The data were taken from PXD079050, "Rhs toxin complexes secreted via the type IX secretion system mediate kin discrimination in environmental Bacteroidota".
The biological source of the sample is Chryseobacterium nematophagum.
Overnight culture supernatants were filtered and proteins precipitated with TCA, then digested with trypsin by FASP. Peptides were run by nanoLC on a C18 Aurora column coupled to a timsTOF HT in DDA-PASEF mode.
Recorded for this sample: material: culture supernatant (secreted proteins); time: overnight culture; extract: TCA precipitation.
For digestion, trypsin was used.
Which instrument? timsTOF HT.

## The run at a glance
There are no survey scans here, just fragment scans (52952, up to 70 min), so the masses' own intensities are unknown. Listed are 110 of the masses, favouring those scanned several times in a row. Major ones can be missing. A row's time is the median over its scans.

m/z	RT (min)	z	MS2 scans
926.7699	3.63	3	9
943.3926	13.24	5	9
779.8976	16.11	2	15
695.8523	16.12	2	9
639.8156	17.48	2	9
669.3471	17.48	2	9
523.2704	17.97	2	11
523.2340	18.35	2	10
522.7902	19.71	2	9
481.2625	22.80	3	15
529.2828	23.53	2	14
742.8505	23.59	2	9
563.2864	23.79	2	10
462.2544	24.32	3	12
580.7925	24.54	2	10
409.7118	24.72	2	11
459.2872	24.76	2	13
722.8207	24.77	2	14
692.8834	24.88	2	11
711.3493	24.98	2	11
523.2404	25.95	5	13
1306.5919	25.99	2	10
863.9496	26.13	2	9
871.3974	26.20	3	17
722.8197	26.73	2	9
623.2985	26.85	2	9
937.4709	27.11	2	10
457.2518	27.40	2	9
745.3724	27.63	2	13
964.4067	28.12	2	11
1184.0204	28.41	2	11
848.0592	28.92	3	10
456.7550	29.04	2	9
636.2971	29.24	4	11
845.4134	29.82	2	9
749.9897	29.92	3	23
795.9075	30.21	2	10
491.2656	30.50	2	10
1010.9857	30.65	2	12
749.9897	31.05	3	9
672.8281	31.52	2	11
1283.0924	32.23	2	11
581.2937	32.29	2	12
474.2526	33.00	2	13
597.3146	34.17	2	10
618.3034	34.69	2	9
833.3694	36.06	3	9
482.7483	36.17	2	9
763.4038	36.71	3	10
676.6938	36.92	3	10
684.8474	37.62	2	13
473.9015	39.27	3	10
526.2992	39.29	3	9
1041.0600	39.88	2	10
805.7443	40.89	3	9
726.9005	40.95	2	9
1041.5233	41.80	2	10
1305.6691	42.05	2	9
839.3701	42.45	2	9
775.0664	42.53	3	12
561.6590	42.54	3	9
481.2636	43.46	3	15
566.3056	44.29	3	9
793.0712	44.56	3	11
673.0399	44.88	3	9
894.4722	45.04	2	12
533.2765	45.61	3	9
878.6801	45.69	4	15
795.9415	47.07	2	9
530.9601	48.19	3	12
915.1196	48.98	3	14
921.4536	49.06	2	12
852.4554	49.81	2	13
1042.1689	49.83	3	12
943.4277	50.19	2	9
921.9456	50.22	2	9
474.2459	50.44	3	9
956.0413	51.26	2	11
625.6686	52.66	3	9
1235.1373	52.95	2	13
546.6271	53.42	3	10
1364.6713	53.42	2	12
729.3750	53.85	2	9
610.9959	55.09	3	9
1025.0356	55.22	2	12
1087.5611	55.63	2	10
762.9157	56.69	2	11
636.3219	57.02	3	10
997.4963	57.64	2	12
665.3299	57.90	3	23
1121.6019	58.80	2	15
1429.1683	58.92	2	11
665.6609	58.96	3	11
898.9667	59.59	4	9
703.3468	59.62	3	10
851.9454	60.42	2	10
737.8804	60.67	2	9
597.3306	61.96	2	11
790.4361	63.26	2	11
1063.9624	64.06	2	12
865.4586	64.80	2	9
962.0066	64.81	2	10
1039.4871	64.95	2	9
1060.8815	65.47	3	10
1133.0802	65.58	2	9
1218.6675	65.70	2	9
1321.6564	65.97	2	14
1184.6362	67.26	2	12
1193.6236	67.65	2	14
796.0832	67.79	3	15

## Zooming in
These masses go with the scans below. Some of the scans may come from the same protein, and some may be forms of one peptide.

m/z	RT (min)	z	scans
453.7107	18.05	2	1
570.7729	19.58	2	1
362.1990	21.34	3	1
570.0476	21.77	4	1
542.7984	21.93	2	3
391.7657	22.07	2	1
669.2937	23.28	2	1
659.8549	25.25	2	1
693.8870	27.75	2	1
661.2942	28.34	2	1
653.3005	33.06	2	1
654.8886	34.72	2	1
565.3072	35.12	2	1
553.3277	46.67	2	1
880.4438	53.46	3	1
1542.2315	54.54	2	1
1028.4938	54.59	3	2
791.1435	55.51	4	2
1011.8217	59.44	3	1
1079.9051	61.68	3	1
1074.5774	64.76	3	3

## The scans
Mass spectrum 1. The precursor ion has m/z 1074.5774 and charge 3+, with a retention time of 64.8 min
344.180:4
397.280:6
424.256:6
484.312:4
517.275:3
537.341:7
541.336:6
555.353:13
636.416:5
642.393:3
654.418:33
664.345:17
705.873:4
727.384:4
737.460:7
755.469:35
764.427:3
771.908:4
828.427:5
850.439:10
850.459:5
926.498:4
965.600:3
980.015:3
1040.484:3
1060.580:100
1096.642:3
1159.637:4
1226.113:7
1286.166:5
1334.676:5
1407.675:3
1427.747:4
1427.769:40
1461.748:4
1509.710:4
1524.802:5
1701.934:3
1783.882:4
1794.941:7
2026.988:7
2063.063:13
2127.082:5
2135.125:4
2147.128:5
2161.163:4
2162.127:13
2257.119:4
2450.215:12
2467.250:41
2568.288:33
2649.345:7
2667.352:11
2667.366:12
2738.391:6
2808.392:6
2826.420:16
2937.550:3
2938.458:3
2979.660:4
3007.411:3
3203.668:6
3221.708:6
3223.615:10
Likeliest peptide: AVLISAVTPIMVQNENNPNGVPISVFNDIR
Match probability: 99%
Assigned peaks:
| m/z | ion |
|---|---|
| 397.280 | b4 |
| 484.312 | b5 |
| 517.275 | y4 |
| 537.341 | b6-H2O |
| 555.353 | b6 |
| 636.416 | b7-H2O |
| 654.418 | b7 |
| 664.345 | y5 |
| 705.873 | y13-NH3^2 |
| 737.460 | b8-H2O |
| 755.469 | b8 |
| 828.427 | y15^2 |
| 850.439 | y7 |
| 965.600 | b10 |
| 1060.580 | y9 |
| 1096.642 | b11 |
| 1159.637 | y10 |
| 1427.769 | y13 |
| 1794.941 | b17 |
| 2026.988 | y18 |
| 2063.063 | b20 |
| 2162.127 | b21 |
| 2257.119 | y20 |
| 2450.215 | y22-NH3 |
| 2467.250 | y22 |
| 2568.288 | y23 |
| 2649.345 | y24-H2O |
| 2667.352 | y24 |
| 2738.391 | y25 |
| 2808.392 | y26-NH3 |
| 3221.708 | prec |

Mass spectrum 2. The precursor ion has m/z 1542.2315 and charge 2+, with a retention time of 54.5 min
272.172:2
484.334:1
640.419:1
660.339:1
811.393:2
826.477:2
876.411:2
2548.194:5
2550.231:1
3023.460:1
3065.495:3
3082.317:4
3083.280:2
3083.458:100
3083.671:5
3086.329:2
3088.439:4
Likeliest peptide: ASTYLPNEPISNDEMESYLGLVNNTPSK
Match probability: 60%
Could also be: none of these (prob. 40%)
Assigned peaks:
| m/z | ion |
|---|---|
| 660.339 | y6 |
| 876.411 | b8 |
| 2548.194 | y23 |
| 3083.458 | prec |

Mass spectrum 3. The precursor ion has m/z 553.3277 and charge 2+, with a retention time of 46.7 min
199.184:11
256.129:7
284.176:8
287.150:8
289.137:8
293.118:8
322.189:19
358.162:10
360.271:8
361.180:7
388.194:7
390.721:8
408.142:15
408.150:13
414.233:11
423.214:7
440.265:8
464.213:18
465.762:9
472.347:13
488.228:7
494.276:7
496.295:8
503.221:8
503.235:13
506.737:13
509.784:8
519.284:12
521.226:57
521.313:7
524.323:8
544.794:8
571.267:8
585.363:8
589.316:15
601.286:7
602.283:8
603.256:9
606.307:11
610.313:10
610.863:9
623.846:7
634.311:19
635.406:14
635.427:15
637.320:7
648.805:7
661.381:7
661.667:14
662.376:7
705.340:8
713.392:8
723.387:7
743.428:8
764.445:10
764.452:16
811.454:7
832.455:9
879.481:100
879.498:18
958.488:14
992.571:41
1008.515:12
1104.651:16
Likeliest peptide: LLDEYILVK
Match probability: 98%
Assigned peaks:
| m/z | ion |
|---|---|
| 199.184 | a2 |
| 358.162 | int. LDE |
| 408.142 | int. DEY |
| 472.347 | y4 |
| 519.284 | int. EYIL |
| 521.226 | int. LDEY |
| 634.311 | b5 |
| 635.406 | y5 |
| 764.452 | y6 |
| 879.481 | y7 |
| 992.571 | y8 |

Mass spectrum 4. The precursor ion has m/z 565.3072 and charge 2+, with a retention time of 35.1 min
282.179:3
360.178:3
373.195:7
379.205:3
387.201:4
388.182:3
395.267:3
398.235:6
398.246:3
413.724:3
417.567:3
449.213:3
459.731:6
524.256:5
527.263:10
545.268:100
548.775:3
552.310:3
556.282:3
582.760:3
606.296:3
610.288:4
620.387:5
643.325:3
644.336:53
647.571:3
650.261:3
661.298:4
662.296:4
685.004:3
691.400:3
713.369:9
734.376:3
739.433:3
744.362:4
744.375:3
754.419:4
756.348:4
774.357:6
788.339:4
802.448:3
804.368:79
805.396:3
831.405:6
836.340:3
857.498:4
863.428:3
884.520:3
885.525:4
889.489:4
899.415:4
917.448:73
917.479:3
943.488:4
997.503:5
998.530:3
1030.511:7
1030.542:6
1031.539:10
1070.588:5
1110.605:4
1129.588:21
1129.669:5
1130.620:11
Likeliest peptide: VLLC(cam)VPESGR
Match probability: 99%
Assigned peaks:
| m/z | ion |
|---|---|
| 545.268 | y5 |
| 644.336 | y6 |
| 804.368 | y7 |
| 917.448 | y8 |
| 1030.542 | y9 |

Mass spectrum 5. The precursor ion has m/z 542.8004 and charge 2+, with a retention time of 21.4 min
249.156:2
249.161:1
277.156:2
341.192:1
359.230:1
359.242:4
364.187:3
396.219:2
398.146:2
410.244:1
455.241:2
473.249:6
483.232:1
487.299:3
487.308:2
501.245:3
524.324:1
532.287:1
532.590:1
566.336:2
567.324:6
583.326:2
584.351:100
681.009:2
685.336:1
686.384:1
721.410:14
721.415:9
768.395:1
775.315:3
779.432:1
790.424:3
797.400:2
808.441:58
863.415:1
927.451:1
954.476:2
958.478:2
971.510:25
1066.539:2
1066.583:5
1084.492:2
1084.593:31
Likeliest peptide: IYSHPQALR
Match probability: 99%
Assigned peaks:
| m/z | ion |
|---|---|
| 249.161 | a2 |
| 277.156 | b2 |
| 359.242 | y3 |
| 364.187 | b3 |
| 473.249 | a4 |
| 483.232 | b4-H2O |
| 487.299 | y4 |
| 501.245 | b4 |
| 567.324 | y5-NH3 |
| 584.351 | y5 |
| 721.410 | y6 |
| 790.424 | y7-H2O |
| 797.400 | b7 |
| 808.441 | y7 |
| 954.476 | y8-NH3 |
| 971.510 | y8 |
| 1084.593 | prec |

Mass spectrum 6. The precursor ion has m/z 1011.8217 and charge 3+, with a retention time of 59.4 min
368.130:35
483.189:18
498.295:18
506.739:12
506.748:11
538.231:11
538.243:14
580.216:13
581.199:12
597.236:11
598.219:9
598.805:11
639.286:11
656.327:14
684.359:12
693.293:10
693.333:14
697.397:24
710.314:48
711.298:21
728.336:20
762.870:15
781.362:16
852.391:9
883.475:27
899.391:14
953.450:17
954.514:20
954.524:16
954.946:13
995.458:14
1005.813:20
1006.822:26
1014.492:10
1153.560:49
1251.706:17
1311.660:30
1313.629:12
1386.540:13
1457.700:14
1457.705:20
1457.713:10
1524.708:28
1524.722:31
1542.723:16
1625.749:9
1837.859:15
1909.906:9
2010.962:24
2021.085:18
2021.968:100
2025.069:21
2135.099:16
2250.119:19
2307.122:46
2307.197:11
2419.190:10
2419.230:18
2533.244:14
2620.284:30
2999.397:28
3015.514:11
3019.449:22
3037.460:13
Likeliest peptide: QGNNSNLGNLLADYTFDGANAWAQTHLK
Match probability: 90%
Assigned peaks:
| m/z | ion |
|---|---|
| 483.189 | b5-H2O |
| 498.295 | y4 |
| 597.236 | b6-H2O |
| 598.219 | b6-NH3 |
| 598.805 | y11^2 |
| 656.327 | y12^2 |
| 697.397 | y6 |
| 710.314 | b7-H2O |
| 711.298 | b7-NH3 |
| 728.336 | b7 |
| 883.475 | y7 |
| 899.391 | b9 |
| 954.514 | y8 |
| 954.946 | y17^2 |
| 995.458 | b10-NH3 |
| 1005.813 | prec-H2O^3 |
| 1153.560 | y21^2 |
| 1311.660 | y12 |
| 1542.723 | y14-NH3 |
| 1837.859 | b17 |
| 2021.968 | y18 |
| 2419.190 | y22 |
| 2533.244 | y23 |
| 2620.284 | y24 |

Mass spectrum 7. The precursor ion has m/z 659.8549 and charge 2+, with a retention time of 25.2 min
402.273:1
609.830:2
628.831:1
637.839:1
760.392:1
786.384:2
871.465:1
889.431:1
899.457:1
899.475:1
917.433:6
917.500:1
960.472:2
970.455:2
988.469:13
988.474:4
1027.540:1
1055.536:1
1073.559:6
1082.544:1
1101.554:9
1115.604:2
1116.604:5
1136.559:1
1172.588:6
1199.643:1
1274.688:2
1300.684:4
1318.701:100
Likeliest peptide: TTAQTREEAIAK
Match probability: 99%
Assigned peaks:
| m/z | ion |
|---|---|
| 402.273 | y4 |
| 917.433 | b8 |
| 917.500 | y8 |
| 960.472 | a9 |
| 970.455 | b9-H2O |
| 988.469 | b9 |
| 1027.540 | y9-H2O |
| 1073.559 | a10 |
| 1101.554 | b10 |
| 1116.604 | y10 |
| 1172.588 | b11 |
| 1199.643 | y11-H2O |
| 1318.701 | prec |

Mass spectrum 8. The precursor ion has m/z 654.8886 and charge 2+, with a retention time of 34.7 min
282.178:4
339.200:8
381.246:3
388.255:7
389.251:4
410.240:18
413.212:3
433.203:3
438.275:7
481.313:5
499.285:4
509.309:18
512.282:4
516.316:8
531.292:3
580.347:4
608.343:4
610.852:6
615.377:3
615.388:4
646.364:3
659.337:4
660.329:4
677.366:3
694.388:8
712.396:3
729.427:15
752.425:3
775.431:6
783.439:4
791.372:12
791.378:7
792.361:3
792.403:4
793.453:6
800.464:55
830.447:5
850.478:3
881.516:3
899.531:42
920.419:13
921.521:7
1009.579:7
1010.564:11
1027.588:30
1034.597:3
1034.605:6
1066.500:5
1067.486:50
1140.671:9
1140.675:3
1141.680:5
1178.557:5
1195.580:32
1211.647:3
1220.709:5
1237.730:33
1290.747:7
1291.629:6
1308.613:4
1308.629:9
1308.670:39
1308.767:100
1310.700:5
Likeliest peptide: APLQVANVQIQK
Match probability: 99%
Assigned peaks:
| m/z | ion |
|---|---|
| 282.178 | b3 |
| 388.255 | y3 |
| 410.240 | b4 |
| 413.212 | int. QVAN |
| 481.313 | a5 |
| 499.285 | y4-NH3 |
| 509.309 | b5 |
| 516.316 | y4 |
| 580.347 | b6 |
| 610.852 | y11-NH3^2 |
| 615.377 | y5 |
| 646.364 | prec-NH3^2 |
| 677.366 | b7-NH3 |
| 694.388 | b7 |
| 712.396 | y6-NH3 |
| 729.427 | y6 |
| 783.439 | y7-NH3 |
| 793.453 | b8 |
| 800.464 | y7 |
| 899.531 | y8 |
| 921.521 | b9 |
| 1010.564 | y9-NH3 |
| 1027.588 | y9 |
| 1034.597 | b10 |
| 1140.675 | y10 |
| 1220.709 | y11-NH3 |
| 1237.730 | y11 |
| 1308.767 | prec |

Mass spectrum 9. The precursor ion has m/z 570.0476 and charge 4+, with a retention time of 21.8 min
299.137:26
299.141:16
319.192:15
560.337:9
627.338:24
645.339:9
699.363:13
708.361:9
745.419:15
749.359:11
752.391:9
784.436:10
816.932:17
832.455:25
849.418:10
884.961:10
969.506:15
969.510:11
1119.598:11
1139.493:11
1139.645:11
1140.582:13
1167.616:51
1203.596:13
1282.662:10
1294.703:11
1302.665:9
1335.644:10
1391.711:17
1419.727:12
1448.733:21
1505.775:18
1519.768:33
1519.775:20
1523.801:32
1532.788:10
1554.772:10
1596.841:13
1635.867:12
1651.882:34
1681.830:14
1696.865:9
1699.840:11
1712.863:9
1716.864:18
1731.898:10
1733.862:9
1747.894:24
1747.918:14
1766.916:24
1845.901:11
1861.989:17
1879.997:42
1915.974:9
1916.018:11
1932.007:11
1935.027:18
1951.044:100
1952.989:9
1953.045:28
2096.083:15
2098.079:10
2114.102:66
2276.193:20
Likeliest peptide: YYALDKNNKPTHSNAQITAK
Match probability: 99%
Assigned peaks:
| m/z | ion |
|---|---|
| 299.141 | a2 |
| 319.192 | y3 |
| 560.337 | y5 |
| 627.338 | y17^3 |
| 745.419 | y7 |
| 832.455 | y8 |
| 969.510 | y9 |
| 1167.616 | y11 |
| 1505.775 | y14-H2O |
| 1523.801 | y14 |
| 1651.882 | y15 |
| 1699.840 | b15-H2O |
| 1766.916 | y16 |
| 1845.901 | b16 |
| 1861.989 | y17-H2O |
| 1879.997 | y17 |
| 1951.044 | y18 |
| 2096.083 | y19-H2O |
| 2114.102 | y19 |

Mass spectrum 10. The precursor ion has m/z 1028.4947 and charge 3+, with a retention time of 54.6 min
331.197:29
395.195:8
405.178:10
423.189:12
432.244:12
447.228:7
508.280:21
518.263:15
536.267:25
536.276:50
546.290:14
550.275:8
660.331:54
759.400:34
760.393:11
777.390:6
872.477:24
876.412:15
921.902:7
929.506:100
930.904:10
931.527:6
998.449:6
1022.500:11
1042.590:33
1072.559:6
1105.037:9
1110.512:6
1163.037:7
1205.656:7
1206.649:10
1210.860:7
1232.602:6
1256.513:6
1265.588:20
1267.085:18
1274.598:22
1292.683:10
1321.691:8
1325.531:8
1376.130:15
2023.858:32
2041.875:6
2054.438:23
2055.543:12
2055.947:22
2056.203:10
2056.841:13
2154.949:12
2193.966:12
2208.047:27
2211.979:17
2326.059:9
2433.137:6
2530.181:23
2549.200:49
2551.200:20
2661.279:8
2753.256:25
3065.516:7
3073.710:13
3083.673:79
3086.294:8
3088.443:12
Likeliest peptide: ASTYLPNEPISNDEMESYLGLVNNTPSK
Match probability: 90%
Assigned peaks:
| m/z | ion |
|---|---|
| 331.197 | y3 |
| 395.195 | a4 |
| 405.178 | b4-H2O |
| 423.189 | b4 |
| 432.244 | y4 |
| 508.280 | a5 |
| 518.263 | b5-H2O |
| 536.276 | b5 |
| 546.290 | y5 |
| 660.331 | y6 |
| 759.400 | y7 |
| 872.477 | y8 |
| 876.412 | b8 |
| 929.506 | y9 |
| 1022.500 | prec-H2O^3 |
| 1042.590 | y10 |
| 1205.656 | y11 |
| 1265.588 | y23-H2O^2 |
| 1274.598 | y23^2 |
| 1292.683 | y12 |
| 2023.858 | b18-H2O |
| 2041.875 | b18 |
| 2154.949 | b19 |
| 2193.966 | b20-H2O |
| 2208.047 | y20 |
| 2211.979 | b20 |
| 2433.137 | y22-H2O |
| 2530.181 | y23-H2O |
| 2661.279 | y24 |
| 2753.256 | b25 |

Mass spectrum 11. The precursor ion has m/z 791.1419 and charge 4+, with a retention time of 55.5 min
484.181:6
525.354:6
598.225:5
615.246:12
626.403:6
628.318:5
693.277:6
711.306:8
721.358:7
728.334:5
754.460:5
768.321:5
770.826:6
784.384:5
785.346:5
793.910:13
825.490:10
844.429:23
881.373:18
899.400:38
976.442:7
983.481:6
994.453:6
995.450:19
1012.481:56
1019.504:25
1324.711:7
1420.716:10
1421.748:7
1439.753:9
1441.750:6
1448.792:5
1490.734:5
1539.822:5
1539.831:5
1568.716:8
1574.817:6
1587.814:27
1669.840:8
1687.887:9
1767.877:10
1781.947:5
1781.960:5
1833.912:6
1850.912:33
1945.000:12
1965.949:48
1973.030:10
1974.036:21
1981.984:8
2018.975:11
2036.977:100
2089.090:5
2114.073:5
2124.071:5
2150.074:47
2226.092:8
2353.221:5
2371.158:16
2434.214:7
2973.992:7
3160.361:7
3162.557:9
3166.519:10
Against scan 6, this peptide measures about 128.10 Da heavier. Recurring here: that scan's b7 and b9. Moved by the same mass: scan 6's y4 to 626.403 (y5 here), y6 to 825.490 (y7 here), y12 to 1439.753 (y13 here), y18 to 2150.074 (y19 here).
Likeliest peptide: QGNNSNLGNLLADYTFDGANAWAQTHLKK
Match probability: 99%
Assigned peaks:
| m/z | ion |
|---|---|
| 484.181 | b5-NH3 |
| 525.354 | y4 |
| 598.225 | b6-NH3 |
| 615.246 | b6 |
| 626.403 | y5 |
| 711.306 | b7-NH3 |
| 728.334 | b7 |
| 754.460 | y6 |
| 768.321 | b8-NH3 |
| 785.346 | b8 |
| 793.910 | y14^2 |
| 825.490 | y7 |
| 844.429 | y15^2 |
| 881.373 | b9-H2O |
| 899.400 | b9 |
| 983.481 | y17^2 |
| 994.453 | b10-H2O |
| 995.450 | b10-NH3 |
| 1012.481 | b10 |
| 1324.711 | y12 |
| 1421.748 | y13-H2O |
| 1439.753 | y13 |
| 1669.840 | y15-H2O |
| 1687.887 | y15 |
| 1833.912 | y16-NH3 |
| 1850.912 | y16 |
| 1965.949 | y17 |
| 2018.975 | y18-H2O |
| 2036.977 | y18 |
| 2150.074 | y19 |
| 2434.214 | y22 |

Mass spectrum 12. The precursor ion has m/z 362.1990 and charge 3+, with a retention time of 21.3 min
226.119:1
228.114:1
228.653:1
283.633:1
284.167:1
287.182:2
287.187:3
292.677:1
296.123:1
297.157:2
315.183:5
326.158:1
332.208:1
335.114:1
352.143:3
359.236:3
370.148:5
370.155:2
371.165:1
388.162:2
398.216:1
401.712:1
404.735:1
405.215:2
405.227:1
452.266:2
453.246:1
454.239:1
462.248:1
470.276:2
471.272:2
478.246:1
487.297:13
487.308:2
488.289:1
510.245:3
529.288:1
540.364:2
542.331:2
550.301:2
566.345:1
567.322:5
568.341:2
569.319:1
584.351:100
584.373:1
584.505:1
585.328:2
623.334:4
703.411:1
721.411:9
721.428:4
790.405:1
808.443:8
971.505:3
The same neutral mass as scan 5, in a different charge state and at about the same time. Shared peaks include that scan's y3, y4, y5, y6, y7 and y8.
Likeliest peptide: IYSHPQALR
Match probability: 90%
Assigned peaks:
| m/z | ion |
|---|---|
| 226.119 | int. PQ |
| 284.167 | y5-NH3^2 |
| 292.677 | y5^2 |
| 297.157 | int. PQA |
| 359.236 | y3 |
| 370.148 | int. YSH-H2O |
| 388.162 | int. YSH |
| 470.276 | y4-NH3 |
| 487.297 | y4 |
| 567.322 | y5-NH3 |
| 584.351 | y5 |
| 721.411 | y6 |
| 808.443 | y7 |
| 971.505 | y8 |

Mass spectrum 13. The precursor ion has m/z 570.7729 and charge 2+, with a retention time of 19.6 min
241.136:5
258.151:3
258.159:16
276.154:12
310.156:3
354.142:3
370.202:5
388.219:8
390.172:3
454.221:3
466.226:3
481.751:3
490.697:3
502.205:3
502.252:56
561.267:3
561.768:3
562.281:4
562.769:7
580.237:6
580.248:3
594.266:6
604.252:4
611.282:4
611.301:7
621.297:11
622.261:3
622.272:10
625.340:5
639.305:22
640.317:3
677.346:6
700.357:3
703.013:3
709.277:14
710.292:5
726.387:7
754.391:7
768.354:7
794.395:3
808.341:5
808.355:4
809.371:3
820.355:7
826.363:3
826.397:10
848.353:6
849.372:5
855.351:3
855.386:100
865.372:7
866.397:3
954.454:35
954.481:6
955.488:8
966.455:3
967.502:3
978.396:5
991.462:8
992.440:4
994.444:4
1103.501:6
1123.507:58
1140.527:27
Likeliest peptide: WVSEHPEEK
Match probability: 99%
Assigned peaks:
| m/z | ion |
|---|---|
| 258.159 | a2 |
| 276.154 | y2 |
| 354.142 | int. SEH |
| 502.252 | y4 |
| 561.768 | prec-H2O^2 |
| 621.297 | y5-H2O |
| 622.272 | y5-NH3 |
| 639.305 | y5 |
| 768.354 | y6 |
| 855.386 | y7 |
| 865.372 | b7 |
| 954.454 | y8 |
| 994.444 | b8 |
| 1140.527 | prec |

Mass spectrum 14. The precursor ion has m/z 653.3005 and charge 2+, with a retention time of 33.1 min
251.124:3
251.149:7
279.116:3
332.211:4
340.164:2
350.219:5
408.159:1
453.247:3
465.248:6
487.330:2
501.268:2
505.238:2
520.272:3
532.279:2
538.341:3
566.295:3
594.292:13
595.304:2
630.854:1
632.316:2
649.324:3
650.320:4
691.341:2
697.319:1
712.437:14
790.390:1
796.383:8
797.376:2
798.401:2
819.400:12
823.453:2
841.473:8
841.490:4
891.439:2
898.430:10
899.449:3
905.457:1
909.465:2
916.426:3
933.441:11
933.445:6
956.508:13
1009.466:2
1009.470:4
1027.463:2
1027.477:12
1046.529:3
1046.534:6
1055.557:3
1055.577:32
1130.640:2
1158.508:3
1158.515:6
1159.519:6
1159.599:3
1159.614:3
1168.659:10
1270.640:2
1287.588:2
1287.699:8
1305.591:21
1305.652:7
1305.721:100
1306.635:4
Likeliest peptide: FMETFEMDKK
Match probability: 90%
Assigned peaks:
| m/z | ion |
|---|---|
| 251.124 | a2 |
| 279.116 | b2 |
| 408.159 | b3 |
| 505.238 | y8-H2O^2 |
| 650.320 | y5 |
| 898.430 | y7 |
| 1009.466 | y8-H2O |
| 1027.477 | y8 |
| 1158.515 | y9 |
| 1159.519 | y9 iso1 |
| 1305.591 | prec |
Likely interfering peptide: HLVDEPQNLIK (2+, m/z 653.36): b2 251.149, b3 350.219, b4 465.248, b5 594.292, b6 691.341, y6 712.437, b7 819.400, y7 841.473, b8 933.441, y8 956.508, b9 1046.529, y9 1055.577, b10 1159.614, y10 1168.659

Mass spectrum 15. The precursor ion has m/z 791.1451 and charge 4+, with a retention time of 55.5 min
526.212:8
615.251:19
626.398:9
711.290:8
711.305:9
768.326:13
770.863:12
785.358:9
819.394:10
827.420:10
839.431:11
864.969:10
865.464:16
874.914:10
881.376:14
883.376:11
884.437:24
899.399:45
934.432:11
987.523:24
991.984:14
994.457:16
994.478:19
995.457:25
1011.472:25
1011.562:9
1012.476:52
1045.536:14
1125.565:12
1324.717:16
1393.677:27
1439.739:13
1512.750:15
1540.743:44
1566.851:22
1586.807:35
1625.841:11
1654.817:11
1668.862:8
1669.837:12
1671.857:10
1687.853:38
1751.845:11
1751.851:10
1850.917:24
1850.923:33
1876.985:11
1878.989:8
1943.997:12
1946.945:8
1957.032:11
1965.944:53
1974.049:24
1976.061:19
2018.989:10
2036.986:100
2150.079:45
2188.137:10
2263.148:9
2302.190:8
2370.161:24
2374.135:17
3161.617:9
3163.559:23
The same precursor as scan 11 and at about the same time. Shared peaks include scan 11's y5, y12, y13, y15, y16, y17, y18 and y19.
Likeliest peptide: QGNNSNLGNLLADYTFDGANAWAQTHLKK
Match probability: 90%
Assigned peaks:
| m/z | ion |
|---|---|
| 615.251 | b6 |
| 626.398 | y5 |
| 711.305 | b7-NH3 |
| 768.326 | b8-NH3 |
| 785.358 | b8 |
| 899.399 | b9 |
| 994.478 | b10-H2O |
| 995.457 | b10-NH3 |
| 1012.476 | b10 |
| 1125.565 | b11 |
| 1324.717 | y12 |
| 1439.739 | y13 |
| 1586.807 | y14 |
| 1669.837 | y15-H2O |
| 1687.853 | y15 |
| 1850.917 | y16 |
| 1965.944 | y17 |
| 2018.989 | y18-H2O |
| 2036.986 | y18 |
| 2150.079 | y19 |
| 2263.148 | y20 |

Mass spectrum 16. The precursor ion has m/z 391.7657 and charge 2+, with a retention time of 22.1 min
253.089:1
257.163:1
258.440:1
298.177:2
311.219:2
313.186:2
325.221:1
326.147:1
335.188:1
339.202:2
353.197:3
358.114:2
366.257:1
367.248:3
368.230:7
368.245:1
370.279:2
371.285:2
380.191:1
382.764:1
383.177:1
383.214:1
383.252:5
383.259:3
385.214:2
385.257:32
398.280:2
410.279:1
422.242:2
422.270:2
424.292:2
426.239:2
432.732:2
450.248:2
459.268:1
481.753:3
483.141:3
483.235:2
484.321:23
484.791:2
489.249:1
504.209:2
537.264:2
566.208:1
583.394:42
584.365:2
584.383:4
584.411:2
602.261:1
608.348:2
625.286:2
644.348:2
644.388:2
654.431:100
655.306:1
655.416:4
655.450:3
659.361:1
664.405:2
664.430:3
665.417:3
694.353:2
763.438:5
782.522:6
Likeliest peptide: KAVVPLR
Match probability: 95%
Assigned peaks:
| m/z | ion |
|---|---|
| 367.248 | y3-H2O |
| 368.230 | y3-NH3 |
| 370.279 | a4 |
| 382.764 | prec-H2O^2 |
| 383.252 | prec-NH3^2 |
| 385.257 | y3 |
| 398.280 | b4 |
| 484.321 | y4 |
| 583.394 | y5 |
| 654.431 | y6 |
| 782.522 | prec |

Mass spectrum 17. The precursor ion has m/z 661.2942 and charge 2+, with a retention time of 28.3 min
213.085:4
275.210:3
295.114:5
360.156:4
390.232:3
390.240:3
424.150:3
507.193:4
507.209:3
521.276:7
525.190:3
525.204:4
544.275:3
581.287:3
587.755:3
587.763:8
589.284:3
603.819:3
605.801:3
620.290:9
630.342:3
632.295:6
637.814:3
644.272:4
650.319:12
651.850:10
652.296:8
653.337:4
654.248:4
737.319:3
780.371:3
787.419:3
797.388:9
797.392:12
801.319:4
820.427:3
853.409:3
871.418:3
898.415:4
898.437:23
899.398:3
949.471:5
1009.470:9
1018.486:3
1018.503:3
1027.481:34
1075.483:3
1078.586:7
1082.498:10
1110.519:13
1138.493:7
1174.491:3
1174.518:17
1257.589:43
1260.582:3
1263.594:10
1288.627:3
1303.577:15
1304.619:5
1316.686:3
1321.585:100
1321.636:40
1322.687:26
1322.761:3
Against scan 14, this peptide measures about 15.99 Da heavier. Shared peaks include that scan's y5, y7 and y8. Shifted by that mass: scan 14's b3 to 424.150, y9 to 1174.518.
Likeliest peptide: FM(ox)ETFEMDKK
Match probability: 99%
Assigned peaks:
| m/z | ion |
|---|---|
| 275.210 | y2 |
| 295.114 | b2 |
| 360.156 | b3-CH4SO |
| 390.232 | y3 |
| 424.150 | b3 |
| 507.193 | b4-H2O |
| 507.209 | int. ETFE |
| 521.276 | y4 |
| 525.204 | b4 |
| 587.763 | y9^2 |
| 650.319 | y5 |
| 652.296 | prec-H2O^2 |
| 737.319 | b6-CH4SO |
| 780.371 | y6-NH3 |
| 797.388 | y6 |
| 801.319 | b6 |
| 898.437 | y7 |
| 1009.470 | y8-H2O |
| 1027.481 | y8 |
| 1110.519 | y9-CH4SO |
| 1174.518 | y9 |
| 1321.585 | prec |

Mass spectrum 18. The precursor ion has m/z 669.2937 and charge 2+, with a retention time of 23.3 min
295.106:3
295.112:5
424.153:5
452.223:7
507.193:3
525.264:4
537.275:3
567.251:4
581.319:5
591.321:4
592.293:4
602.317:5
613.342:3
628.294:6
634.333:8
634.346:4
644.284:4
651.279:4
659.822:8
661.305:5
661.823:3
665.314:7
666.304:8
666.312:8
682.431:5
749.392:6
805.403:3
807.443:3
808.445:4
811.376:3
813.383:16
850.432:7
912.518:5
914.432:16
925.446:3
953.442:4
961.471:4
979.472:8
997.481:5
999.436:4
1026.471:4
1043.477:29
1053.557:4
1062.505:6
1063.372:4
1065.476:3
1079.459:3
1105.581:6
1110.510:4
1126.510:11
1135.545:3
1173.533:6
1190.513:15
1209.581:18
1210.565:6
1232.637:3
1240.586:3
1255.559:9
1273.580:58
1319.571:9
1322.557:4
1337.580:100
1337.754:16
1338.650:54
Relative to scan 17, this peptide measures about 16.00 Da heavier. Shared peaks include scan 17's b2 and b3. Shifted by that mass: that scan's y4 to 537.275, y5 to 666.312, y6 to 813.383, y7 to 914.432, y8 to 1043.477.
Likeliest peptide: FM(ox)ETFEM(ox)DKK
Match probability: 99%
Assigned peaks:
| m/z | ion |
|---|---|
| 295.112 | b2 |
| 424.153 | b3 |
| 507.193 | b4-H2O |
| 537.275 | y4 |
| 602.317 | y5-CH4SO |
| 666.312 | y5 |
| 813.383 | y6 |
| 850.432 | y7-CH4SO |
| 914.432 | y7 |
| 979.472 | y8-CH4SO |
| 1043.477 | y8 |
| 1063.372 | b8 |
| 1126.510 | y9-CH4SO |
| 1190.513 | y9 |
| 1337.580 | prec |

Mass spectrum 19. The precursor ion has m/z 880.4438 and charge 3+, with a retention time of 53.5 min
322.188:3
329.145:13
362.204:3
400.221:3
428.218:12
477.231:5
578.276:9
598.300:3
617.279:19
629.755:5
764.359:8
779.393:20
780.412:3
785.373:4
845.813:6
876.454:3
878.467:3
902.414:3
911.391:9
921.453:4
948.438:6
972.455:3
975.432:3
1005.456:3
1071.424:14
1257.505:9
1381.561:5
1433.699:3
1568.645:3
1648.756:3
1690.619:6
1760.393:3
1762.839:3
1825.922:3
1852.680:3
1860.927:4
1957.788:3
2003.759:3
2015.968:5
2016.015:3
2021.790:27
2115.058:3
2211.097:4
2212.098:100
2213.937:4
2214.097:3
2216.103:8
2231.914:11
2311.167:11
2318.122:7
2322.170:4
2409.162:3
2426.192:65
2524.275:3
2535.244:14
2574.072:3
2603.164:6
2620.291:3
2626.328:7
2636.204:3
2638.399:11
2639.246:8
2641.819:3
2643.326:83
Likeliest peptide: NVDVPVLVMHGEDDQIVPFETTGK
Match probability: 90%
Assigned peaks:
| m/z | ion |
|---|---|
| 329.145 | b3 |
| 400.221 | a4 |
| 428.218 | b4 |
| 779.393 | y7 |
| 878.467 | y8 |
| 902.414 | y16^2 |
| 1648.756 | b15 |
| 1860.927 | b17 |
| 2015.968 | y18 |
| 2115.058 | y19 |
| 2212.098 | y20 |
| 2216.103 | b20-H2O |
| 2311.167 | y21 |
| 2318.122 | b21-NH3 |
| 2409.162 | y22-NH3 |
| 2426.192 | y22 |

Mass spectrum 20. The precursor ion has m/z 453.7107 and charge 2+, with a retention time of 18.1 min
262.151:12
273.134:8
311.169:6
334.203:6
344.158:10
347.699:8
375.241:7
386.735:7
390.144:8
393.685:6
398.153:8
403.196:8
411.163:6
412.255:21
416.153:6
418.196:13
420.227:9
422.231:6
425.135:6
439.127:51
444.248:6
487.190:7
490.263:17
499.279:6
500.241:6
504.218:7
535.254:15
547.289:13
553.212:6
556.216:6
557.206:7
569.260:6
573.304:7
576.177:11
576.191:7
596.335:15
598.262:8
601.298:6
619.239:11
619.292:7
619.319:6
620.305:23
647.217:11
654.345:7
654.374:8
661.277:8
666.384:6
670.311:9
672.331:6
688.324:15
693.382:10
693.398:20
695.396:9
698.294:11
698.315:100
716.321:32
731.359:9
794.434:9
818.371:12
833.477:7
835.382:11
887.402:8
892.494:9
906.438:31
Likeliest peptide: AHYDC(cam)IK
Match probability: 99%
Assigned peaks:
| m/z | ion |
|---|---|
| 403.196 | y3-NH3 |
| 416.153 | int. HYD |
| 418.196 | y6^2 |
| 420.227 | y3 |
| 439.127 | int. YDC(cam) |
| 487.190 | b4 |
| 535.254 | y4 |
| 647.217 | b5 |
| 698.315 | y5 |
| 835.382 | y6 |

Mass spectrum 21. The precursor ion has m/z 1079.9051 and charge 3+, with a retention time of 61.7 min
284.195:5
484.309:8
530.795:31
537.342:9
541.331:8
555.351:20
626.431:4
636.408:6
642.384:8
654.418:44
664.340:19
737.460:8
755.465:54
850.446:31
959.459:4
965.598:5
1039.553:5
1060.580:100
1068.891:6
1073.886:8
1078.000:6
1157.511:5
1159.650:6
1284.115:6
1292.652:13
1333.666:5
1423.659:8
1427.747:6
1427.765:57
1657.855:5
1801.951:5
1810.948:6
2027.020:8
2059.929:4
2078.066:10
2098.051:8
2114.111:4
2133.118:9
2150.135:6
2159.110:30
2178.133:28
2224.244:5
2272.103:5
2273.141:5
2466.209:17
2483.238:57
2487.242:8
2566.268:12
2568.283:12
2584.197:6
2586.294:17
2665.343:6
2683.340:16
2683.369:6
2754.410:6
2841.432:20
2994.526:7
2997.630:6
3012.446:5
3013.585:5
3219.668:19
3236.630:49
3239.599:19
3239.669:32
Compared with scan 1, this peptide measures about 15.98 Da heavier. The peaks in common include that scan's b8, b10, y5, y7, y9, y10, y13 and y18. Shifted by that mass: scan 1's b17 to 1810.948, b21 to 2178.133, y20 to 2273.141, y22 to 2483.238, y24 to 2683.340.
Likeliest peptide: AVLISAVTPIM(ox)VQNENNPNGVPISVFNDIR
Match probability: 90%
Assigned peaks:
| m/z | ion |
|---|---|
| 284.195 | b3 |
| 484.309 | b5 |
| 530.795 | y9^2 |
| 537.342 | b6-H2O |
| 555.351 | b6 |
| 636.408 | b7-H2O |
| 654.418 | b7 |
| 664.340 | y5 |
| 737.460 | b8-H2O |
| 755.465 | b8 |
| 850.446 | y7 |
| 965.598 | b10 |
| 1060.580 | y9 |
| 1073.886 | prec-H2O^3 |
| 1159.650 | y10 |
| 1284.115 | y23-NH3^2 |
| 1292.652 | y23^2 |
| 1333.666 | y24-NH3^2 |
| 1427.765 | y13 |
| 1810.948 | b17 |
| 2027.020 | y18 |
| 2150.135 | a21 |
| 2178.133 | b21 |
| 2273.141 | y20 |
| 2466.209 | y22-NH3 |
| 2483.238 | y22 |
| 2566.268 | y23-H2O |
| 2665.343 | y24-H2O |
| 2683.340 | y24 |
| 2754.410 | y25 |
| 2841.432 | y26 |

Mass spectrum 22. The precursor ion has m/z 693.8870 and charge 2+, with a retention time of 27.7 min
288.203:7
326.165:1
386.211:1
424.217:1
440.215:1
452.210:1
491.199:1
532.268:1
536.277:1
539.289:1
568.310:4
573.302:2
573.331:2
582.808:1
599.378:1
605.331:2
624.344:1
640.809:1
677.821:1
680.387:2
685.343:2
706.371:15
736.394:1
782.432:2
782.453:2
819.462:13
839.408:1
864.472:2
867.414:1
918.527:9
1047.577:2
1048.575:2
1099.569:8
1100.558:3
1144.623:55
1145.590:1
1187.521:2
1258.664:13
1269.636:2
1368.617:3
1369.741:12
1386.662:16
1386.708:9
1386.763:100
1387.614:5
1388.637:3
Likeliest peptide: KNPEVITTTDIR
Match probability: 99%
Assigned peaks:
| m/z | ion |
|---|---|
| 288.203 | y2 |
| 386.211 | y3-NH3 |
| 440.215 | int. NPEV |
| 452.210 | b4-NH3 |
| 568.310 | b5 |
| 605.331 | y5 |
| 706.371 | y6 |
| 782.432 | b7 |
| 819.462 | y7 |
| 918.527 | y8 |
| 1047.577 | y9 |
| 1048.575 | y9 iso1 |
| 1099.569 | b10 |
| 1144.623 | y10 |
| 1258.664 | y11 |
| 1386.763 | prec |

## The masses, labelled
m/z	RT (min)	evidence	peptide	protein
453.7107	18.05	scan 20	AHYDC(cam)IK	Alpha/beta hydrolase (A0A3M7LDE8)
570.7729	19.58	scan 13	WVSEHPEEK	Bifunctional chorismate mutase/prephenate dehydratase (A0A3M7LF21)
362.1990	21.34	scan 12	IYSHPQALR	Bifunctional chorismate mutase/prephenate dehydratase (A0A3M7LF21)
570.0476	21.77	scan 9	YYALDKNNKPTHSNAQITAK	StlD/DarB family beta-ketosynthase (A0A3M7LCP8)
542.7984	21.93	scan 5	IYSHPQALR	Bifunctional chorismate mutase/prephenate dehydratase (A0A3M7LF21)
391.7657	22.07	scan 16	KAVVPLR	Bifunctional chorismate mutase/prephenate dehydratase (A0A3M7LF21)
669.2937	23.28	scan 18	FM(ox)ETFEM(ox)DKK	accC
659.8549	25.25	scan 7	TTAQTREEAIAK	accC
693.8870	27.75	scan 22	KNPEVITTTDIR	Bifunctional NAD pyrophosphatase/5'-nucleotidase (A0A3M7L8C7)
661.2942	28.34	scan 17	FM(ox)ETFEMDKK	accC
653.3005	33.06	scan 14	FMETFEMDKK	accC
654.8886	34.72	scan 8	APLQVANVQIQK	Bifunctional NAD pyrophosphatase/5'-nucleotidase (A0A3M7L8C7)
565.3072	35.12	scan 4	VLLC(cam)VPESGR	StlD/DarB family beta-ketosynthase (A0A3M7LCP8)
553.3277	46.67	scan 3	LLDEYILVK	StlD/DarB family beta-ketosynthase (A0A3M7LCP8)
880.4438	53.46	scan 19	NVDVPVLVMHGEDDQIVPFETTGK	Alpha/beta hydrolase (A0A3M7LDE8)
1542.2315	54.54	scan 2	ASTYLPNEPISNDEMESYLGLVNNTPSK (uncertain)	StlD/DarB family beta-ketosynthase (A0A3M7LCP8), if the peptide is right
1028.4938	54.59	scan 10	ASTYLPNEPISNDEMESYLGLVNNTPSK	StlD/DarB family beta-ketosynthase (A0A3M7LCP8)
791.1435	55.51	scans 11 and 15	QGNNSNLGNLLADYTFDGANAWAQTHLKK	Bifunctional NAD pyrophosphatase/5'-nucleotidase (A0A3M7L8C7)
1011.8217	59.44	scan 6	QGNNSNLGNLLADYTFDGANAWAQTHLK	Bifunctional NAD pyrophosphatase/5'-nucleotidase (A0A3M7L8C7)
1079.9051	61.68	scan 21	AVLISAVTPIM(ox)VQNENNPNGVPISVFNDIR	Alpha/beta hydrolase (A0A3M7LDE8)
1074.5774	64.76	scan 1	AVLISAVTPIMVQNENNPNGVPISVFNDIR	Alpha/beta hydrolase (A0A3M7LDE8)

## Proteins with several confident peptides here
- Scans 1, 19, 20 and 21: 3 peptides of Alpha/beta hydrolase (D1632_10980, A0A3M7LDE8). These scans cover residues 116-145, 192-198 and 211-234 of its 273 residues.
- Scans 3, 4, 9 and 10: 4 peptides of StlD/DarB family beta-ketosynthase (D1632_00690, A0A3M7LCP8). These scans cover residues 9-36, 51-70, 266-274 and 359-368 of its 379 residues. Scan 2 may belong here too.
- Scans 5, 12, 13 and 16: 3 peptides of Bifunctional chorismate mutase/prephenate dehydratase (D1632_01555, A0A3M7LF21). These scans cover residues 82-88, 134-142 and 169-177 of its 216 residues.
- Scans 6, 8, 11, 15 and 22: 4 peptides of Bifunctional NAD pyrophosphatase/5'-nucleotidase (D1632_15835, A0A3M7L8C7). These scans cover residues 22-33, 76-104 and 234-245 of its 252 residues.
- Scans 7, 14, 17 and 18: 2 peptides of Biotin carboxylase (accC, A0A3M7L812). These scans cover residues 389-400 and 438-447 of its 451 residues.